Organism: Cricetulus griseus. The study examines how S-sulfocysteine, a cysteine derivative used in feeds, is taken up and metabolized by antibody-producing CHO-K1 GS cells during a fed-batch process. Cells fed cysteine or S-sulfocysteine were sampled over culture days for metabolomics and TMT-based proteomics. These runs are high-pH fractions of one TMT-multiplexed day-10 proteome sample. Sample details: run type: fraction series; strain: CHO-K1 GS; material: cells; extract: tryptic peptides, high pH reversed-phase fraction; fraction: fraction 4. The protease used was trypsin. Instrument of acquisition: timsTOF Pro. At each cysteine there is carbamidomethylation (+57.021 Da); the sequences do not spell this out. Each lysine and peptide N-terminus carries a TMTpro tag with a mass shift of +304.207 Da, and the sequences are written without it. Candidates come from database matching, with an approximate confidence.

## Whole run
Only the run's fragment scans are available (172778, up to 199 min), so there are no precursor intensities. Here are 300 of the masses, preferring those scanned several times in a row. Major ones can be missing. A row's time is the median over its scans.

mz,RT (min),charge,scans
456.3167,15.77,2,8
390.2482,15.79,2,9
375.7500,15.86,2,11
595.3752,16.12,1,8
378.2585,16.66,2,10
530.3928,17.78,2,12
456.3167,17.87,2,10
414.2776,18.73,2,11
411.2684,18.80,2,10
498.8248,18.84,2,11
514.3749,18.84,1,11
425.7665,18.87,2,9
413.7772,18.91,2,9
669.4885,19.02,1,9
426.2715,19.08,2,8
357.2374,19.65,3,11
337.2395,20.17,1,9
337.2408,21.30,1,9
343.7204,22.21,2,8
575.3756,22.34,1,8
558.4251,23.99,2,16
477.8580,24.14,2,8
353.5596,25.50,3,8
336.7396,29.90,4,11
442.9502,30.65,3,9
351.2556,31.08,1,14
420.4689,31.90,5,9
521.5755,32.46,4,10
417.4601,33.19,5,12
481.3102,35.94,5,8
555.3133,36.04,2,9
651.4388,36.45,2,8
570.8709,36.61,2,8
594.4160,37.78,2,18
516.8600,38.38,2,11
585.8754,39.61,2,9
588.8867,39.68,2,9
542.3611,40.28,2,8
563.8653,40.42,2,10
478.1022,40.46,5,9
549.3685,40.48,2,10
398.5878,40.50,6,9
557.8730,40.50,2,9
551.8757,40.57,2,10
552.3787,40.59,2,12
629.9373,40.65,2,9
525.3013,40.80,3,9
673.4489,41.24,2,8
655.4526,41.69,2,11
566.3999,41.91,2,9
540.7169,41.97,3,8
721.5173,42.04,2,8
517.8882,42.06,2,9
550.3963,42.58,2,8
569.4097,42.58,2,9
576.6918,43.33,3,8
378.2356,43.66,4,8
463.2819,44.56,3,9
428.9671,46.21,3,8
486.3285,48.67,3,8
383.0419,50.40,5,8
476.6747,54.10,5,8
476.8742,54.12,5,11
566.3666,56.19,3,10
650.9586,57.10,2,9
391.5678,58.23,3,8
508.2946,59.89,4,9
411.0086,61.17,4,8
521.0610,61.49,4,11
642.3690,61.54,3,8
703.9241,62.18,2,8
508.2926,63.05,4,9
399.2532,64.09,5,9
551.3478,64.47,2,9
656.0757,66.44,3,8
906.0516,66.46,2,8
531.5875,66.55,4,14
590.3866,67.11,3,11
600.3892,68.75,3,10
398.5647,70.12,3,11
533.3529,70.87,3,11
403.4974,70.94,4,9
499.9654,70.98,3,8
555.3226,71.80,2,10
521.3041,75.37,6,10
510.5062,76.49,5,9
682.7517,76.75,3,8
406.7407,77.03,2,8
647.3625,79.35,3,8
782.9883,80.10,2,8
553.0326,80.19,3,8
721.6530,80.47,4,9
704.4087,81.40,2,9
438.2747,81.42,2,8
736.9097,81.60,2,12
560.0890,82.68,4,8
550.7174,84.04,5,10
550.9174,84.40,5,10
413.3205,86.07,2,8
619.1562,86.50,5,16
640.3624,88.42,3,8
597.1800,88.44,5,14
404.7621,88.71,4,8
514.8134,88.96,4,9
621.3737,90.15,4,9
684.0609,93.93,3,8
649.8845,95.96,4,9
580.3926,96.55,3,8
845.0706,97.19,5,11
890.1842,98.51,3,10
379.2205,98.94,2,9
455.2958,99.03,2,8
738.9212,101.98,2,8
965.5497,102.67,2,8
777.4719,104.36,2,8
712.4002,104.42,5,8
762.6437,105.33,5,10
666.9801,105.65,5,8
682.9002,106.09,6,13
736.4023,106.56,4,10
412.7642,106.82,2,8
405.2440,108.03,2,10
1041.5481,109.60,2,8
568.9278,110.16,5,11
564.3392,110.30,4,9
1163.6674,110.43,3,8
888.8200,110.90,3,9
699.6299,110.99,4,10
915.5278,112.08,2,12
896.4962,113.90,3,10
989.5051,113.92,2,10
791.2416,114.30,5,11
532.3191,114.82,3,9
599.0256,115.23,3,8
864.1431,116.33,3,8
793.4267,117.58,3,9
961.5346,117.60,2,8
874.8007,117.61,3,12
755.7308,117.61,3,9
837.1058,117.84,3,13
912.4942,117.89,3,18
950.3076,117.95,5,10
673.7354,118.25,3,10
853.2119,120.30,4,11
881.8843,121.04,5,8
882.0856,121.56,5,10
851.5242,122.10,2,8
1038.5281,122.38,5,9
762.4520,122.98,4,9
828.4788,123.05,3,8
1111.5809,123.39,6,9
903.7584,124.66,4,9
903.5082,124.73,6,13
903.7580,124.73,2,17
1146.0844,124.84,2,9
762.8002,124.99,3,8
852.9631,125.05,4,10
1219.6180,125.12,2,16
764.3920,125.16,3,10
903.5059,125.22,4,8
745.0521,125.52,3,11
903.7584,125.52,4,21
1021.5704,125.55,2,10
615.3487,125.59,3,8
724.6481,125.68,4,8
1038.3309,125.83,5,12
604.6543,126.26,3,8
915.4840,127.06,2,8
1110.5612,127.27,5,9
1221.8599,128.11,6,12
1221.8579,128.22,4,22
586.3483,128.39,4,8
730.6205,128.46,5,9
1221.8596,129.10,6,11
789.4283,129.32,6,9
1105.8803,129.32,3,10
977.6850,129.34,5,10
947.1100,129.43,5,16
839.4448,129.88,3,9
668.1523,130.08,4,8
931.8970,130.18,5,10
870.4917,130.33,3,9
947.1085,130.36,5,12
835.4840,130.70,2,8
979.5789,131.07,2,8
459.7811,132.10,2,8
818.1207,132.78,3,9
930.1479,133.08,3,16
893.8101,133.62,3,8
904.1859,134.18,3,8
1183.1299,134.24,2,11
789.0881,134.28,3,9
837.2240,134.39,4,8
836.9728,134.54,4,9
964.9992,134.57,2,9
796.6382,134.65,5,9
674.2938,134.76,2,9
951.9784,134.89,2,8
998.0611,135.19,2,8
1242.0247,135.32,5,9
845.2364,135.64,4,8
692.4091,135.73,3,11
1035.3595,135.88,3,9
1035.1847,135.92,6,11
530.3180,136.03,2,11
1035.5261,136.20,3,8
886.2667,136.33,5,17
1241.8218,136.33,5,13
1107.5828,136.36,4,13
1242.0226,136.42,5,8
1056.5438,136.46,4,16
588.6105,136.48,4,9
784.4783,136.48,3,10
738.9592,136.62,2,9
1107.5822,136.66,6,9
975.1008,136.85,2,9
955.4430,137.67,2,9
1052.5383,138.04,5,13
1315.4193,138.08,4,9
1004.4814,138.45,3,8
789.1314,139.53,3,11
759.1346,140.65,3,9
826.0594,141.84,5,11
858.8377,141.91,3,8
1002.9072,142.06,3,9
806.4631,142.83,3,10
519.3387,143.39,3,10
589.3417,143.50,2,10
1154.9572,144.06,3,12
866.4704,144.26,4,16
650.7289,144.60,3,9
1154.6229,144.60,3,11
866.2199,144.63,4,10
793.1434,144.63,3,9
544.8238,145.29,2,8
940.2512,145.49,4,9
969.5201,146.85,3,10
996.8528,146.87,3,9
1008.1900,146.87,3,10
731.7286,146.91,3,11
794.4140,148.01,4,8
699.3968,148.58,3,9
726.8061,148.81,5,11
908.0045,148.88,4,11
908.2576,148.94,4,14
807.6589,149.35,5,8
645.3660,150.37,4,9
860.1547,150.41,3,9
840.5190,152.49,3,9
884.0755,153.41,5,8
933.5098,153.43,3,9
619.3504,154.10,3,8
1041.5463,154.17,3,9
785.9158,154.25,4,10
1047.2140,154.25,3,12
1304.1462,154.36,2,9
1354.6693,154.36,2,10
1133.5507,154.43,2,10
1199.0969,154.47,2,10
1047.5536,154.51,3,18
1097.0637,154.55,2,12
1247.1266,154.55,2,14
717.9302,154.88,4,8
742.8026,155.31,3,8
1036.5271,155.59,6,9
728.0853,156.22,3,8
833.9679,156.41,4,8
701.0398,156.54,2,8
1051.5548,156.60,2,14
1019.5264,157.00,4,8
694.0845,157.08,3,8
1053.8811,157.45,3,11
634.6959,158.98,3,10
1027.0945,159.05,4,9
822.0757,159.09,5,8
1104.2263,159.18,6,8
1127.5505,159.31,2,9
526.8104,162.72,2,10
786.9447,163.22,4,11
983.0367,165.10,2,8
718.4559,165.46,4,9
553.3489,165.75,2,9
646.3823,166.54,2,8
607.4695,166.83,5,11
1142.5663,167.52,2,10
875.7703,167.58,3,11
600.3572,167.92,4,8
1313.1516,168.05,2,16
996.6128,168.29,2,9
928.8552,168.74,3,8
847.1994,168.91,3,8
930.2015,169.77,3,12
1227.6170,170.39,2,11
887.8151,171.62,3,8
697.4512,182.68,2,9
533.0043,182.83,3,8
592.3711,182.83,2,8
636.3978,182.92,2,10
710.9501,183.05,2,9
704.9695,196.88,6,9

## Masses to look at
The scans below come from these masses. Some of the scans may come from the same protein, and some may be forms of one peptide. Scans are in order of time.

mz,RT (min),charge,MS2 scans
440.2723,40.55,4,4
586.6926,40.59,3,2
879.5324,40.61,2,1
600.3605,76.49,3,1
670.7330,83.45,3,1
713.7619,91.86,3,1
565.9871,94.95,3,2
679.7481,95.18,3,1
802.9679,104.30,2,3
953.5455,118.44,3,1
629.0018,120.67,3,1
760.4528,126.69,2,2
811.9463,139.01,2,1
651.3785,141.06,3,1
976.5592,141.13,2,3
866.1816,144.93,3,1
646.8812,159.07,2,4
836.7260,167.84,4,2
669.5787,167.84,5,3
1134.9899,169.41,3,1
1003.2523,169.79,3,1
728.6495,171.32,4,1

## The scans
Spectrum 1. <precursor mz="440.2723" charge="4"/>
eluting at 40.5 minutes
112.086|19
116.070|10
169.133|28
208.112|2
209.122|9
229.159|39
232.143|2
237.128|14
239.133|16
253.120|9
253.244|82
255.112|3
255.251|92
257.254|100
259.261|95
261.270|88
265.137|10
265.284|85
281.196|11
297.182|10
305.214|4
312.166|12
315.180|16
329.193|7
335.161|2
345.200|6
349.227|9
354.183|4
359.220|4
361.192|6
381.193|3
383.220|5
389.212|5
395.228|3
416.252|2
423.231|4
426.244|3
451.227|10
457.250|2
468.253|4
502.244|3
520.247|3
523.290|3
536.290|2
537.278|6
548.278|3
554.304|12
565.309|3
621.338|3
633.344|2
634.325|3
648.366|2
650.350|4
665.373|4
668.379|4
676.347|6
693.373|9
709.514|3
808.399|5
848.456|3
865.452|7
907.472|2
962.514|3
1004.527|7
Peptide matches:
1) KPVDRPQPGR [fairly high]
Peak annotations: immonium R-NH3 (112.086), y2+ (232.143), whole tag (305.214), y3-NH3+ (312.166), y3+ (329.193), y4+ (457.250), y5-NH3+ (537.278), y5+ (554.304), y6-NH3+ (693.373), a1+ (709.514), y7-NH3+ (808.399), y8-NH3+ (907.472), y9-NH3+ (1004.527)

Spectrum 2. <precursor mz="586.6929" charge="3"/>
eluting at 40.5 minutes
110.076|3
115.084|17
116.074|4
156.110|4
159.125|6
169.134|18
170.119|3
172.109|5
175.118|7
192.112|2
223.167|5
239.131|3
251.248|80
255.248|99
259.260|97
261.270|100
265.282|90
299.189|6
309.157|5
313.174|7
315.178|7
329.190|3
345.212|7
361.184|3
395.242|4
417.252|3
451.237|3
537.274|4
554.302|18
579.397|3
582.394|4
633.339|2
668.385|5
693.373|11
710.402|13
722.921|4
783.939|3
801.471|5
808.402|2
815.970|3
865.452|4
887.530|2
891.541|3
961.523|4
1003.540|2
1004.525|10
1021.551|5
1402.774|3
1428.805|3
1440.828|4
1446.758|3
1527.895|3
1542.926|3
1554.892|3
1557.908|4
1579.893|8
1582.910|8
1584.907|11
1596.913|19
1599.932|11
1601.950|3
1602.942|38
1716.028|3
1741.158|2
Peptide matches:
1) KPVDRPQPGR [fairly high]
Peak annotations: y1+ (175.118), y3+ (329.190), y5-NH3+ (537.274), y5+ (554.302), y6-NH3+ (693.373), y6+ (710.402), y7-NH3+ (808.402), y9-H2O+ (1003.540), y9-NH3+ (1004.525), y9+ (1021.551)

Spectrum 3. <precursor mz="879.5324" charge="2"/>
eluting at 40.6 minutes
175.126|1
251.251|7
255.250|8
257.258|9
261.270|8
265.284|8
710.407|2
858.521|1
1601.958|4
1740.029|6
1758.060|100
Peptide matches:
1) KPVDRPQPGR [low]
Peak annotations: y6+ (710.407), p+ (1758.060)

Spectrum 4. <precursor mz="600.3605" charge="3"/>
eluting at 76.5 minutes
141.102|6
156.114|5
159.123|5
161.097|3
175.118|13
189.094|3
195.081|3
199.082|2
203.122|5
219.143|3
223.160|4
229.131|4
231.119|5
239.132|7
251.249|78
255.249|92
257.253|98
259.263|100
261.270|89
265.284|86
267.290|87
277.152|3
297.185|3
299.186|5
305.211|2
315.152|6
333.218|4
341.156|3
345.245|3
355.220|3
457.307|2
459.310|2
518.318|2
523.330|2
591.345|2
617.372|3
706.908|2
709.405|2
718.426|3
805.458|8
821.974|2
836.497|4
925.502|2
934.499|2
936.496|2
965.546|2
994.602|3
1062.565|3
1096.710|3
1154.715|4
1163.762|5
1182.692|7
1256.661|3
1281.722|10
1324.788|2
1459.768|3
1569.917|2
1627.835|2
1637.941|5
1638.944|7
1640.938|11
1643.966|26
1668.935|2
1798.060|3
Peptide matches:
1) KQESTVMVLR [fairly high]
Peak annotations: y1+ (175.118), whole tag (305.211), y4+ (518.318), y5+ (617.372), b7++ (706.908), y6+ (718.426), y7+ (805.458), y8+ (934.499), b3+ (994.602), y9+ (1062.565), b5+ (1182.692)

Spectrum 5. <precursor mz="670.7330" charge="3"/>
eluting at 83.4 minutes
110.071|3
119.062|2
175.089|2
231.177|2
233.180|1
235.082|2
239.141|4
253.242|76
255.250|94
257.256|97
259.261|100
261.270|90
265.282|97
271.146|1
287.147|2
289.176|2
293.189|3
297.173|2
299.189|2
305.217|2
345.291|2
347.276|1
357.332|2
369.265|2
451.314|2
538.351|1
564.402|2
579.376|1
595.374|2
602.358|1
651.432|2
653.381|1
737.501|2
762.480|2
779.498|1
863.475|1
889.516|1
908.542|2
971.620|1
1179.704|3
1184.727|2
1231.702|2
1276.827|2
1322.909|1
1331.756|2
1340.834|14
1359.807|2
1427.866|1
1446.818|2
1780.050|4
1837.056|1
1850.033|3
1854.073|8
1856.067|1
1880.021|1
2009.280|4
Peptide matches:
1) KYAMEQSIK [fairly high]
Peak annotations: whole tag (305.217), b1++ (369.265), y1+ (451.314), y2+ (564.402), y3+ (651.432), y4-NH3+ (762.480), y4+ (779.498), y5+ (908.542), b3+ (971.620), b5+ (1231.702), b7+ (1446.818)

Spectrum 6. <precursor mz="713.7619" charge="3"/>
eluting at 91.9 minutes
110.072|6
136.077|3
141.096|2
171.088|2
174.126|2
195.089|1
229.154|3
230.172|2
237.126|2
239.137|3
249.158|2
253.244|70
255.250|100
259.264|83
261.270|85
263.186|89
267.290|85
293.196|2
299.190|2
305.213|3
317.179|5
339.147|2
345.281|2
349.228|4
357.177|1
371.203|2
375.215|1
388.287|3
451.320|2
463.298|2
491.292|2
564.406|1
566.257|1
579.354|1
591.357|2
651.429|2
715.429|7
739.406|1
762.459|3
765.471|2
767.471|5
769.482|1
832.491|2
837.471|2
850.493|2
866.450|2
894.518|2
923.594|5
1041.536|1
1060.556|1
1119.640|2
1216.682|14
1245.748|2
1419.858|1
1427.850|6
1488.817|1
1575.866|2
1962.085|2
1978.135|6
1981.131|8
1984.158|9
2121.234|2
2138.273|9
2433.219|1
Peptide matches:
1) WKPPQGADSIK [fairly high]
Peak annotations: whole tag (305.213), y4-NH3++ (375.215), y1+ (451.320), a1+ (463.298), b1+ (491.292), y2+ (564.406), y3+ (651.429), y6+ (894.518), b2+ (923.594), y8+ (1119.640), y9+ (1216.682), b5+ (1245.748), b8+ (1488.817), b9+ (1575.866)

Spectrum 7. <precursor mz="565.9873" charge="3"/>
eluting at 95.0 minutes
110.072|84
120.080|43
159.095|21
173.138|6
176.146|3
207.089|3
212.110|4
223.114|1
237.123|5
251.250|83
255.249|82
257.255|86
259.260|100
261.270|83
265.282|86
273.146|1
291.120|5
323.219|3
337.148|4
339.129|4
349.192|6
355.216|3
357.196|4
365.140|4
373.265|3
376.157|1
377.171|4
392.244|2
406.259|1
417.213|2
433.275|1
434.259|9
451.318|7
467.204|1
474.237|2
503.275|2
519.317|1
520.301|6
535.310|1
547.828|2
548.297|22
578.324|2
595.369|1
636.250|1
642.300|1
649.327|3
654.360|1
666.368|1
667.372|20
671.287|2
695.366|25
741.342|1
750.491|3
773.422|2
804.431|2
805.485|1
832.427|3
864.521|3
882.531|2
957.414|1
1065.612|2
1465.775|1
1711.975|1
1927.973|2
Peptide matches:
1) ENFHNWLK [high]
Peak annotations: immonium H (110.072), immonium F (120.080), a1+ (406.259), b1+ (434.259), y1+ (451.318), a2+ (520.301), b2+ (548.297), a3+ (667.372), b3+ (695.366), y3+ (750.491), a4+ (804.431), b4+ (832.427), y4+ (864.521)

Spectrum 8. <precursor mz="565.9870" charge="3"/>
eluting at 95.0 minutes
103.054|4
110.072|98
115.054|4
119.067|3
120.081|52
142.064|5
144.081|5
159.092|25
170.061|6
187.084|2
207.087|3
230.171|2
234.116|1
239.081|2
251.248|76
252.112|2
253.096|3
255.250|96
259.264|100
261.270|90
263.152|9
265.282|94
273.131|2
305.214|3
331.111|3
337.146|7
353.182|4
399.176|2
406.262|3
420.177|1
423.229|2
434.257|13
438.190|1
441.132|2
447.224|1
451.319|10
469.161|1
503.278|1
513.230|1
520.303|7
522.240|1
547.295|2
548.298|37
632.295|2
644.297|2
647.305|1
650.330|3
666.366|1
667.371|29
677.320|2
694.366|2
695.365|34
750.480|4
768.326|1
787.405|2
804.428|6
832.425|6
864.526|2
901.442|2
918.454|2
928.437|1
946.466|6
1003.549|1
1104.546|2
Same precursor as scan 7 and at about the same time. Recurring here: that scan's b1+, b2+, b3+, b4+, y1+, y3+ and y4+.
Peptide matches:
1) ENFHNWLK [high]
Peak annotations: immonium H (110.072), immonium F (120.081), immonium W (159.092), whole tag (305.214), internal NFH (399.176), a1+ (406.262), b1+ (434.257), internal HNW (438.190), y1+ (451.319), a2+ (520.303), b2+ (548.298), a3+ (667.371), b3+ (695.365), y3+ (750.480), a4+ (804.428), b4+ (832.425), y4+ (864.526), b5+ (946.466)

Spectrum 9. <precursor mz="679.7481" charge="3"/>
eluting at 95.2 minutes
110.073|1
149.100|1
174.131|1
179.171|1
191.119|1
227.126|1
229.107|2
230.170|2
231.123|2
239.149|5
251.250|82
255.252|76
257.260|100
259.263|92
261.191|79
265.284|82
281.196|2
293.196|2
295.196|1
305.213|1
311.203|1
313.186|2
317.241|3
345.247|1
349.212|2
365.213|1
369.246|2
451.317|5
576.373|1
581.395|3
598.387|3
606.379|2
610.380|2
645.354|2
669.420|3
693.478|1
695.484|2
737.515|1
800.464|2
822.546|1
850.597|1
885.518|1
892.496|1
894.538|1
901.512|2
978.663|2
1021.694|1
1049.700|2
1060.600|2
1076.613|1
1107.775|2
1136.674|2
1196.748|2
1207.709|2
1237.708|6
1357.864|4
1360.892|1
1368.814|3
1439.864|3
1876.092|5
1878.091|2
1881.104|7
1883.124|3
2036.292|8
Peptide matches:
1) KIQASTMAFK [fairly high]
Peak annotations: whole tag (305.213), y1+ (451.317), y2+ (598.387), b6-H2O++ (610.380), y3+ (669.420), b1+ (737.515), y4+ (800.464), b2+ (850.597), y5+ (901.512), b3+ (978.663), a4+ (1021.694), b4+ (1049.700), b7+ (1368.814), b8+ (1439.864)

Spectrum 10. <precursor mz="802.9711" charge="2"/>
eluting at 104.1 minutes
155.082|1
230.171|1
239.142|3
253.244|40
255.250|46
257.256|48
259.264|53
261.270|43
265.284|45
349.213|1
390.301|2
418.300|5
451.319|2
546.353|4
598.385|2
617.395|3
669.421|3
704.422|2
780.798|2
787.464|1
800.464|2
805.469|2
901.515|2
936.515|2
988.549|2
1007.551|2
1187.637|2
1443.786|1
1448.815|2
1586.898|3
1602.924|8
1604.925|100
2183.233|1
Against scan 9, the neutral mass is about 432.29 Da lighter. Recurring here: scan 9's y1+, y2+, y3+, y4+ and y5+. Shifted by that mass: scan 9's b2+ to 418.300 (b1+ here), b4+ to 617.395 (b3+ here), b7+ to 936.515 (b6+ here), b8+ to 1007.551 (b7+ here).
Peptide matches:
1) IQASTMAFK [fairly high]
Peak annotations: a1+ (390.301), b1+ (418.300), y1+ (451.319), b2+ (546.353), y2+ (598.385), b3+ (617.395), y3+ (669.421), b4+ (704.422), b5-H2O+ (787.464), y4+ (800.464), b5+ (805.469), y5+ (901.515), b6+ (936.515), y6+ (988.549), b7+ (1007.551), y8+ (1187.637), p+ (1604.925)

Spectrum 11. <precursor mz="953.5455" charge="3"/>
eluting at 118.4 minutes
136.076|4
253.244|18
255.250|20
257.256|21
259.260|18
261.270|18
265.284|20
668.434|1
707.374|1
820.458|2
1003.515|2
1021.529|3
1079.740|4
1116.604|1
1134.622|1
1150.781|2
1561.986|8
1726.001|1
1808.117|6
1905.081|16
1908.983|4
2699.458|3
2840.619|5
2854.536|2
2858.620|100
Peptide matches:
1) CELINSLYPEGQAPVKK [fairly high]
Peak annotations: immonium Y (136.076), y7++ (668.434), b3+ (707.374), b4+ (820.458), b6-H2O+ (1003.515), b6+ (1021.529), y4+ (1079.740), b7-H2O+ (1116.604), b7+ (1134.622), y5+ (1150.781), p+ (2858.620)

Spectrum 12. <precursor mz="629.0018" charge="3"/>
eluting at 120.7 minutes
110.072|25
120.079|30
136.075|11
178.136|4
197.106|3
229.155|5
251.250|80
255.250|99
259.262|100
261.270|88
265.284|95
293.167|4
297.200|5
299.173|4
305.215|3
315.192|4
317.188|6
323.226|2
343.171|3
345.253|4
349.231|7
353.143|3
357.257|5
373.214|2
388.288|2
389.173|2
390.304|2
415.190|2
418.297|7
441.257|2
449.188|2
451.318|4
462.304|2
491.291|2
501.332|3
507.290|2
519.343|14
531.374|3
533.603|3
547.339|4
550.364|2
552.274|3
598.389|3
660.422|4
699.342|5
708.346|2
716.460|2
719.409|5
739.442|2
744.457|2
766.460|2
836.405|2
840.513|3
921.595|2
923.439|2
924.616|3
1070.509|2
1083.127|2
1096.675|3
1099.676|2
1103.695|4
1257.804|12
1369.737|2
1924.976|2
Peptide matches:
1) LTPQAFSHFTFER [fairly high]
Peak annotations: immonium H (110.072), immonium F (120.079), whole tag (305.215), a1+ (390.304), b1+ (418.297), b2-H2O+ (501.332), b2+ (519.343), y4+ (552.274), b3-H2O+ (598.389), y5+ (699.342), a4+ (716.460), b4+ (744.457), y6+ (836.405), y7+ (923.439), y8+ (1070.509)

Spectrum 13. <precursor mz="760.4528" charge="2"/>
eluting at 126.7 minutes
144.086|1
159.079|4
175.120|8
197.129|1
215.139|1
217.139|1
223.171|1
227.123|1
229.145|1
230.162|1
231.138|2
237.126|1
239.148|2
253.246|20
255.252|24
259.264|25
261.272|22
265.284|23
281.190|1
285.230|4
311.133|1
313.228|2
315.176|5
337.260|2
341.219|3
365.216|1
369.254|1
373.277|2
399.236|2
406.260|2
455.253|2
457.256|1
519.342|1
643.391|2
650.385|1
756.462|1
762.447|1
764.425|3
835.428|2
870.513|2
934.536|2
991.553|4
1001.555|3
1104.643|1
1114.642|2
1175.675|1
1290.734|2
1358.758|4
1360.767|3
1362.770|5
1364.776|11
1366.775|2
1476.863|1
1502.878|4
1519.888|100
Peptide matches:
1) TLMNLGGLAVAR [fairly high]
Peak annotations: y1+ (175.120), y4-NH3+ (399.236), b1+ (406.260), b2+ (519.342), y7+ (643.391), b3+ (650.385), y8+ (756.462), b4+ (764.425), y9+ (870.513), b6+ (934.536), b7+ (991.553), y10+ (1001.555), b8+ (1104.643), y11+ (1114.642), b9+ (1175.675), p+ (1519.888)

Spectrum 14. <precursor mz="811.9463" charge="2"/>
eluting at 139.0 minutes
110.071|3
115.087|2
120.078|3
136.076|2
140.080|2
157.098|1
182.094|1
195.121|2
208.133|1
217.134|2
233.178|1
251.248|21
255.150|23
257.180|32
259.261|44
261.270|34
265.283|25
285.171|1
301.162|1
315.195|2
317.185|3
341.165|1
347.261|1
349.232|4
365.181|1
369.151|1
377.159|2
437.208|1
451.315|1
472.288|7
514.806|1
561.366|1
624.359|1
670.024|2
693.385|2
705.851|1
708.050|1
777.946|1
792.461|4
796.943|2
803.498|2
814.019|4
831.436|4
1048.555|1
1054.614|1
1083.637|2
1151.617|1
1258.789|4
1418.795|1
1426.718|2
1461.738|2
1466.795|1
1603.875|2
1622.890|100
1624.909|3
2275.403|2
Peptide matches:
1) SMGLVPFDLSPR [fairly high]
Peak annotations: y4+ (472.288), b5+ (792.461), y7+ (831.436), b8+ (1151.617), p+ (1622.890)

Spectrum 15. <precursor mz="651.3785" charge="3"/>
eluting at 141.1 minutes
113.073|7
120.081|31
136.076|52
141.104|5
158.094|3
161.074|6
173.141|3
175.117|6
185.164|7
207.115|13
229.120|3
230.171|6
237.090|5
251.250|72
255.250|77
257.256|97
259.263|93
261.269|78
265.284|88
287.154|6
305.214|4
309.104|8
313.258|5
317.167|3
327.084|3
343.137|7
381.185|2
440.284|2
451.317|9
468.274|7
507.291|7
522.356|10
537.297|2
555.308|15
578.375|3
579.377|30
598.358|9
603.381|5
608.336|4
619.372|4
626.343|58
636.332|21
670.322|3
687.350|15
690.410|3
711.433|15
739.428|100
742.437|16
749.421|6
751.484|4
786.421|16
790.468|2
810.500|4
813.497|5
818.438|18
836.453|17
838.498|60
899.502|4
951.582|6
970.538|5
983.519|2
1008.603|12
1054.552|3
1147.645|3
Peptide matches:
1) YSALVLGMAYGAK [high]
Peak annotations: immonium Y (136.076), whole tag (305.214), a1+ (440.284), y1+ (451.317), b1+ (468.274), y2+ (522.356), b2-H2O+ (537.297), b2+ (555.308), y3+ (579.377), b3-H2O+ (608.336), b3+ (626.343), a4+ (711.433), b4+ (739.428), y4+ (742.437), a5+ (810.500), b5+ (838.498), b6+ (951.582), b7+ (1008.603)
Further peaks fit a co-eluting peptide: AMELSFALVNGNNIR, charge 3, m/z 651.69; its peaks: y1+ (175.117), b2+ (507.291), b3+ (636.332), y6+ (687.350), b4+ (749.421), y7+ (786.421), b5+ (836.453), y8+ (899.502), y9+ (970.538), b6+ (983.519), b7+ (1054.552)

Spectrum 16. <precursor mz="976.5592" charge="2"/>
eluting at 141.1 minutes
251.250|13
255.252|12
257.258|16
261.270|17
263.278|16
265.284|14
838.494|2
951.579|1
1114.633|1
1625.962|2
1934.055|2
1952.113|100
Peptide matches:
1) YSALVLGMAYGAK [low]
Peak annotations: b5+ (838.494), b6+ (951.579), y8+ (1114.633), p+ (1952.113)

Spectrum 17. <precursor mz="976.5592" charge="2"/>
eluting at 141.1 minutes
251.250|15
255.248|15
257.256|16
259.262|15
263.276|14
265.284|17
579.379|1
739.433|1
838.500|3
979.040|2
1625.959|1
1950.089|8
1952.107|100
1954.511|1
The same neutral mass as scan 15, at another charge and at about the same time. Recurring here: scan 15's b4+, b5+ and y3+.
Peptide matches:
1) YSALVLGMAYGAK [fairly high]
Peak annotations: y3+ (579.379), b4+ (739.433), b5+ (838.500), p+ (1952.107)

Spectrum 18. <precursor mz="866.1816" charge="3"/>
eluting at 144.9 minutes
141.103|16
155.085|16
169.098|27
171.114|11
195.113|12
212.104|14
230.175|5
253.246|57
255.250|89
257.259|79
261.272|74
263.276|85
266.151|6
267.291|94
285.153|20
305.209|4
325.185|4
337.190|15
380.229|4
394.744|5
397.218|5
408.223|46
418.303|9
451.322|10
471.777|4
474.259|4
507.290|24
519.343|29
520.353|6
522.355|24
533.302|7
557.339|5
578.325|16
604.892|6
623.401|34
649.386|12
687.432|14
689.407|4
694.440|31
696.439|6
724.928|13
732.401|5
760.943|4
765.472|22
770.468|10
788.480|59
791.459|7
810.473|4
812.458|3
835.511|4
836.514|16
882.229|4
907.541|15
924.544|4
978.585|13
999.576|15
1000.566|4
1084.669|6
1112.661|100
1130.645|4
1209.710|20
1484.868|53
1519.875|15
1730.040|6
Peptide matches:
1) LTPATPGGLPPAAAVAAAAATAK [high]
Peak annotations: internal PGG (212.104), internal PPA (266.151), internal AAAA (285.153), internal PGGL (325.185), internal PPAAA (408.223), y1+ (451.322), internal PPAAAV (507.290), b2+ (519.343), y2+ (522.355), y3+ (623.401), b4+ (687.432), y4+ (694.440), y5+ (765.472), b5-H2O+ (770.468), b5+ (788.480), y6+ (836.514), y7+ (907.541), b7-H2O+ (924.544), y8+ (978.585), b8+ (999.576), a9+ (1084.669), b9+ (1112.661), b10+ (1209.710), y14+ (1484.868), b14+ (1519.875)

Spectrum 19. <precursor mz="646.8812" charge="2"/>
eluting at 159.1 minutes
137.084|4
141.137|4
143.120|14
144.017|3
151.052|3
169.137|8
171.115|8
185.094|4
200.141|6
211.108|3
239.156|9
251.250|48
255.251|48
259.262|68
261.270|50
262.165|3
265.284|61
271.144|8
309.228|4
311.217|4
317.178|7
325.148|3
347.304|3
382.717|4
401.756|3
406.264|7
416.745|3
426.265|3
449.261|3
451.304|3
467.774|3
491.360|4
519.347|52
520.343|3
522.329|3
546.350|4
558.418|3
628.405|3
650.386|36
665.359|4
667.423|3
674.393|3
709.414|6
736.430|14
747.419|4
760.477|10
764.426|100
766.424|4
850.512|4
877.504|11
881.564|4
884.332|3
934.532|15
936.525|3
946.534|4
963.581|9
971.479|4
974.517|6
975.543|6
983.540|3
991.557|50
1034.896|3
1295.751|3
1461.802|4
Compared with scan 13, the neutral mass is about 227.14 Da lighter. Recurring here: that scan's b1+, b2+, b3+, b4+, b6+ and b7+. Shifted by that mass: that scan's b8+ to 877.504 (b5+ here).
Peptide matches:
1) TLMNLGGLAV [high]
Peak annotations: b1+ (406.264), b2+ (519.347), b3+ (650.386), a4+ (736.430), b4+ (764.426), b5+ (877.504), b6+ (934.532), b7-NH3+ (974.517), b7+ (991.557)

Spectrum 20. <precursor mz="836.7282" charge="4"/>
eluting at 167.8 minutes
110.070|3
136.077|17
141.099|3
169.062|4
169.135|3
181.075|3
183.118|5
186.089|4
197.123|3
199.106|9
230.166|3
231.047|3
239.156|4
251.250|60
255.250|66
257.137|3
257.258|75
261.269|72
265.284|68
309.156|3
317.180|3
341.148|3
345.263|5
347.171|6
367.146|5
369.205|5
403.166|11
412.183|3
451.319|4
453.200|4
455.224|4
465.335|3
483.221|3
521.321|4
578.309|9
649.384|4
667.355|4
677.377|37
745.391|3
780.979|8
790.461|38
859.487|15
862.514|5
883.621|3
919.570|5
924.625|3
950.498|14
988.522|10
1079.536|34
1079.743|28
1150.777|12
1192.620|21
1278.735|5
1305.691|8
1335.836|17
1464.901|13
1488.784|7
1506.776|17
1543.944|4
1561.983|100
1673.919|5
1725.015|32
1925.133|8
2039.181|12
Against scan 11, the neutral mass is about 485.27 Da heavier. Shared peaks include that scan's y4+ and y5+. Shifted by that mass: that scan's b3+ to 1192.620 (b8+ here), b6+ to 1506.776 (b11+ here).
Peptide matches:
1) DGTVLCELINSLYPEGQAPVKK [high]
Peak annotations: immonium Y (136.077), internal GQ (186.089), internal LCE (403.166), internal PEGQ (412.183), y1+ (451.319), internal PEGQA (483.221), y9+++ (521.321), b3+ (578.309), a4+ (649.384), b4+ (677.377), b5+ (790.461), y2+ (883.621), b6+ (950.498), b7+ (1079.536), y4+ (1079.743), y5+ (1150.777), b8+ (1192.620), b9+ (1305.691), y8+ (1464.901), b11+ (1506.776), y9-H2O+ (1543.944), y10+ (1725.015), y12+ (1925.133), y13+ (2039.181)

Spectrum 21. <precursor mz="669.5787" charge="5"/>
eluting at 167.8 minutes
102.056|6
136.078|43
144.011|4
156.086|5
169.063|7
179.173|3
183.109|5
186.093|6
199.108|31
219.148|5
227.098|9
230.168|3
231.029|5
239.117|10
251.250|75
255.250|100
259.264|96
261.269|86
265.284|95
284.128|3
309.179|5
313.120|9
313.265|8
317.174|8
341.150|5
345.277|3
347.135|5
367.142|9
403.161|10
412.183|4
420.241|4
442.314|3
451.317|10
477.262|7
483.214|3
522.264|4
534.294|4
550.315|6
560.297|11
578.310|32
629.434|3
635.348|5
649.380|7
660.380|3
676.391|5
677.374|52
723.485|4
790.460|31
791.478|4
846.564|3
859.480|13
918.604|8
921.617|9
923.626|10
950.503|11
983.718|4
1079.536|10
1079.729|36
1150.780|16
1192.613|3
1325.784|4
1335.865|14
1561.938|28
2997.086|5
The same neutral mass as scan 20, at another charge and at about the same time. The peaks in common include that scan's b4+, b5+, b6+, b7+, b8+, y1+, y4+ and y5+.
Peptide matches:
1) DGTVLCELINSLYPEGQAPVKK [high]
Peak annotations: immonium E (102.056), immonium Y (136.078), internal LCE (403.161), internal PEGQ (412.183), b1+ (420.241), y2++ (442.314), y1+ (451.317), b2+ (477.262), a3+ (550.315), b3-H2O+ (560.297), b3+ (578.310), internal PVK (629.434), a4+ (649.380), b4+ (677.374), b5+ (790.460), b6+ (950.503), b7+ (1079.536), y4+ (1079.729), y5+ (1150.780), b8+ (1192.613), y7+ (1335.865), y9+ (1561.938)

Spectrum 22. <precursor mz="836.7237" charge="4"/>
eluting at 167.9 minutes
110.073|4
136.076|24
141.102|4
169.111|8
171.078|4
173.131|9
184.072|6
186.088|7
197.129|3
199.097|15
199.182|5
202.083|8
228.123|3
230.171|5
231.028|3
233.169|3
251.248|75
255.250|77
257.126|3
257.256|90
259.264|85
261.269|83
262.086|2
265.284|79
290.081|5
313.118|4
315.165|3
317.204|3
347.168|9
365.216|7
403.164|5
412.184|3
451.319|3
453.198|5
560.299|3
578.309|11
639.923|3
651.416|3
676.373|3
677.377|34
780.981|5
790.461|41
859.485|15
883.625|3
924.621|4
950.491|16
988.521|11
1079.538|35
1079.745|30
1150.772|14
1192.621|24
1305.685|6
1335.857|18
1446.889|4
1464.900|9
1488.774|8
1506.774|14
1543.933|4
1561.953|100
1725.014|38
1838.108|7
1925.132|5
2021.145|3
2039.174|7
The same neutral mass as scan 21, at another charge and at about the same time. Shared peaks include scan 21's b6+, b7+, b8+, y1+, y4+, y5+, y7+ and y9+.
Peptide matches:
1) DGTVLCELINSLYPEGQAPVKK [high]
Peak annotations: immonium Y (136.076), internal NS-H2O (184.072), internal GQ (186.088), internal PV (197.129), internal NS (202.083), internal GQA (257.126), internal CE-CO (262.086), internal CE (290.081), internal INS (315.165), internal LCE (403.164), internal PEGQ (412.184), y1+ (451.319), b3-H2O+ (560.299), b3+ (578.309), y6++ (639.923), b4+ (677.377), b5+ (790.461), y2+ (883.625), b6+ (950.491), b7+ (1079.538), y4+ (1079.745), y5+ (1150.772), b8+ (1192.621), y7+ (1335.857), y8-H2O+ (1446.889), y8+ (1464.900), b11-H2O+ (1488.774), b11+ (1506.774), y9-H2O+ (1543.933), y9+ (1561.953), y10+ (1725.014), y11+ (1838.108), y12+ (1925.132), y13+ (2039.174)

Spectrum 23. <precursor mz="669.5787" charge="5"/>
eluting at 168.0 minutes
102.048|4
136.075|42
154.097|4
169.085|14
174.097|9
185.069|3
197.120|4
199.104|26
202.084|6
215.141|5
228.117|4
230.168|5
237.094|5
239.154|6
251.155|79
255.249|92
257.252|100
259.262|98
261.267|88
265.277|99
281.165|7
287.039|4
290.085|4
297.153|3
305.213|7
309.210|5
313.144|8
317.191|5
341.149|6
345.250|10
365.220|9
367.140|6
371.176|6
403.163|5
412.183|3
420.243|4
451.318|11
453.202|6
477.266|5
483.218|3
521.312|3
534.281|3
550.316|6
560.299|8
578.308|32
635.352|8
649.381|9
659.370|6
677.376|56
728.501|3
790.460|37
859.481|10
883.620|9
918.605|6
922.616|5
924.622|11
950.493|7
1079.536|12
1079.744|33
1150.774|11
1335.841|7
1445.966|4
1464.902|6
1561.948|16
The same precursor as scan 21 and at about the same time. Shared peaks include scan 21's b5+, b6+, b7+, y1+, y4+, y5+, y7+ and y9+.
Peptide matches:
1) DGTVLCELINSLYPEGQAPVKK [high]
Peak annotations: immonium Y (136.075), internal QAP (297.153), whole tag (305.213), internal LCE (403.163), internal PEGQ (412.183), b1+ (420.243), y1+ (451.318), b2+ (477.266), internal PEGQA (483.218), a3+ (550.316), b3-H2O+ (560.299), b3+ (578.308), a4+ (649.381), b4-H2O+ (659.370), b4+ (677.376), b5+ (790.460), y2+ (883.620), b6+ (950.493), b7+ (1079.536), y4+ (1079.744), y5+ (1150.774), y7+ (1335.841), y8+ (1464.902), y9+ (1561.948)

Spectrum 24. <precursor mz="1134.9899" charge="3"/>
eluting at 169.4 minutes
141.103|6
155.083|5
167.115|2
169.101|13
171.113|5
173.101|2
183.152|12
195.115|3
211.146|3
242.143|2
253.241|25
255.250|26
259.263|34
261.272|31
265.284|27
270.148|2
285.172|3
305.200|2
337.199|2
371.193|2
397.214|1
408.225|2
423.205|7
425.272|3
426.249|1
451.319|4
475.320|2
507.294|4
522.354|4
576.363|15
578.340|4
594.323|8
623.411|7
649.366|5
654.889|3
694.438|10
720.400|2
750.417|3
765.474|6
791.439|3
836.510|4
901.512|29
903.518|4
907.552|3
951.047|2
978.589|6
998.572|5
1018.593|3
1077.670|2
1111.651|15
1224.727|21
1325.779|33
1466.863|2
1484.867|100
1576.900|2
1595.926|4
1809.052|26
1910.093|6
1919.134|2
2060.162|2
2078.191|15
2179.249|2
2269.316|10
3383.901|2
Compared with scan 18, this peptide measures about 806.42 Da heavier. The peaks in common include scan 18's y2+, y3+, y4+, y5+, y6+, y7+, y8+ and y14+. Moved by the same mass: scan 18's b2+ to 1325.779 (b10+ here).
Peptide matches:
1) AVTPPMPLLTPATPGGLPPAAAVAAAAATAK [high]
Peak annotations: internal PG (155.083), internal GL (171.113), internal TPAT (371.193), internal PPAAA (408.225), internal PPMP (423.205), internal PLLT (425.272), y1+ (451.319), b2+ (475.320), internal PPAAAV (507.294), y2+ (522.354), b3+ (576.363), y3+ (623.411), y4+ (694.438), y5+ (765.474), y6+ (836.510), b6+ (901.512), y7+ (907.552), y8+ (978.589), b7+ (998.572), y9+ (1077.670), b8+ (1111.651), b9+ (1224.727), b10+ (1325.779), y14-H2O+ (1466.863), y14+ (1484.867), b13-H2O+ (1576.900), y18+ (1809.052), y19+ (1910.093), b17+ (1919.134), y21-H2O+ (2060.162), y21+ (2078.191), y22+ (2179.249)

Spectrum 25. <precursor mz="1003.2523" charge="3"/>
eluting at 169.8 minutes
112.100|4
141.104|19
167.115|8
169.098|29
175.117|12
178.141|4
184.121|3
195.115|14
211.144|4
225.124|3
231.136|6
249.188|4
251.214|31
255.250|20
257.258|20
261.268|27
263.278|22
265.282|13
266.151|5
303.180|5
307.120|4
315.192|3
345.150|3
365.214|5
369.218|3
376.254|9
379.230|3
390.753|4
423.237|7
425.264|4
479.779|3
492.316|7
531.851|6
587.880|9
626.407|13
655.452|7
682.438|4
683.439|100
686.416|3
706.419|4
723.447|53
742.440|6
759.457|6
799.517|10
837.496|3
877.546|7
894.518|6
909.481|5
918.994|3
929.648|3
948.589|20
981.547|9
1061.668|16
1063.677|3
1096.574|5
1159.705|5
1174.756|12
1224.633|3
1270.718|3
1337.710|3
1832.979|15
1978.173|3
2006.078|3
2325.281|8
Peptide matches:
1) APPLPPALIPALSQLQDSGNPPLIQR [high]
Peak annotations: internal PA-CO (141.104), internal PA (169.098), y1+ (175.117), internal PL (211.144), internal PPA (266.151), y2+ (303.180), b1+ (376.254), internal PPALI (492.316), y5+ (626.407), b4+ (683.439), y6-NH3+ (706.419), y6+ (723.447), y7+ (837.496), b6+ (877.546), y8+ (894.518), b7+ (948.589), y9+ (981.547), b8+ (1061.668), y10+ (1096.574), b9+ (1174.756), y11+ (1224.633), y12+ (1337.710), y22+ (2325.281)

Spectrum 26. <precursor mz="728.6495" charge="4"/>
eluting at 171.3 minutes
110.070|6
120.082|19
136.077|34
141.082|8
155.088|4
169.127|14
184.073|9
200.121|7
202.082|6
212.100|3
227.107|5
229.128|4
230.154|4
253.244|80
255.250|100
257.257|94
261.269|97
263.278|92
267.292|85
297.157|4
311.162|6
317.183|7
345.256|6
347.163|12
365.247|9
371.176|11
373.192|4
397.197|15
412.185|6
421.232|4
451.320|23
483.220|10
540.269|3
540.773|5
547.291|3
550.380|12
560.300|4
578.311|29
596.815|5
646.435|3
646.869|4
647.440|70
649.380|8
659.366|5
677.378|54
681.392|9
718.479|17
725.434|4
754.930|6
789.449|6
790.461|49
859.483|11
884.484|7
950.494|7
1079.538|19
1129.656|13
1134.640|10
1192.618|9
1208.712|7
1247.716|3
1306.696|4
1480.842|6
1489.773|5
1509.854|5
Against scan 21, this peptide measures about 432.29 Da lighter. Recurring here: scan 21's b3+, b4+, b5+, b6+, b7+, b8+ and y1+. Moved by the same mass: that scan's y4+ to 647.440 (y3+ here), y5+ to 718.479 (y4+ here), y9+ to 1129.656 (y8+ here).
Peptide matches:
1) DGTVLCELINSLYPEGQAPVK [high]
Peak annotations: immonium Y (136.077), internal QAP (297.157), internal VLC (373.192), internal PEGQ (412.185), y1+ (451.320), internal PEGQA (483.220), b3-H2O+ (560.300), b3+ (578.311), y9++ (646.869), y3+ (647.440), a4+ (649.380), b4-H2O+ (659.366), b4+ (677.378), y4+ (718.479), b5+ (790.461), b6+ (950.494), b7+ (1079.538), y8+ (1129.656), b8+ (1192.618)

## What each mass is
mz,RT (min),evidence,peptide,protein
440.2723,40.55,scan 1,KPVDRPQPGR,Tagln2
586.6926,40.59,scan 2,KPVDRPQPGR,Tagln2
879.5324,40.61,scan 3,KPVDRPQPGR (uncertain),"Tagln2, if the peptide is right"
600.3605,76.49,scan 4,KQESTVMVLR,Puf60
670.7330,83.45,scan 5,KYAMEQSIK,Puf60
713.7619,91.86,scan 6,WKPPQGADSIK,Puf60
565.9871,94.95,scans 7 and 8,ENFHNWLK,Tagln2
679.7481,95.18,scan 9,KIQASTMAFK,Tagln2
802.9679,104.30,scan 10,IQASTMAFK,Tagln2
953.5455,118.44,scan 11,CELINSLYPEGQAPVKK,Tagln2
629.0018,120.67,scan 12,LTPQAFSHFTFER,Eef2k
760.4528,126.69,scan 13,TLMNLGGLAVAR,Tagln2
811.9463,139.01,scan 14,SMGLVPFDLSPR,Eef2k
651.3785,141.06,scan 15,YSALVLGMAYGAK,Atp5me
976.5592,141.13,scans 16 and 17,YSALVLGMAYGAK,Atp5me
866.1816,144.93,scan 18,LTPATPGGLPPAAAVAAAAATAK,Puf60
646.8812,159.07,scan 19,TLMNLGGLAV,Tagln2
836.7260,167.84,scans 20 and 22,DGTVLCELINSLYPEGQAPVKK,Tagln2
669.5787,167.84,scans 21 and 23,DGTVLCELINSLYPEGQAPVKK,Tagln2
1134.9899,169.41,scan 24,AVTPPMPLLTPATPGGLPPAAAVAAAAATAK,Puf60
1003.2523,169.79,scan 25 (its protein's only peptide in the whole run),APPLPPALIPALSQLQDSGNPPLIQR,Rho guanine nucleotide exchange factor 40 (A0A061IP88) (rests on one peptide)
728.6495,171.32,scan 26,DGTVLCELINSLYPEGQAPVK,Tagln2

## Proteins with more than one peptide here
- Scans 1, 2, 7, 8, 9, 10, 11, 13, 19, 20, 21, 22, 23 and 26: 9 peptides of Transgelin (Tagln2, G3H7Z2). These scans cover residues 40-88 and 128-139 of its 199 residues. Scan 3 may belong here too.
- Scans 4, 5, 6, 18 and 24: 5 peptides of Poly(U)-binding-splicing factor PUF60 (Puf60, A0A8C2MFY3). These scans cover residues 38-48, 77-85, 307-337 and 463-472 of its 564 residues.
- Scans 12 and 14: 2 peptides of Eukaryotic elongation factor 2 kinase (Eef2k, A0A9J7FTE2). These scans cover residues 252-264 and 319-330 of its 724 residues.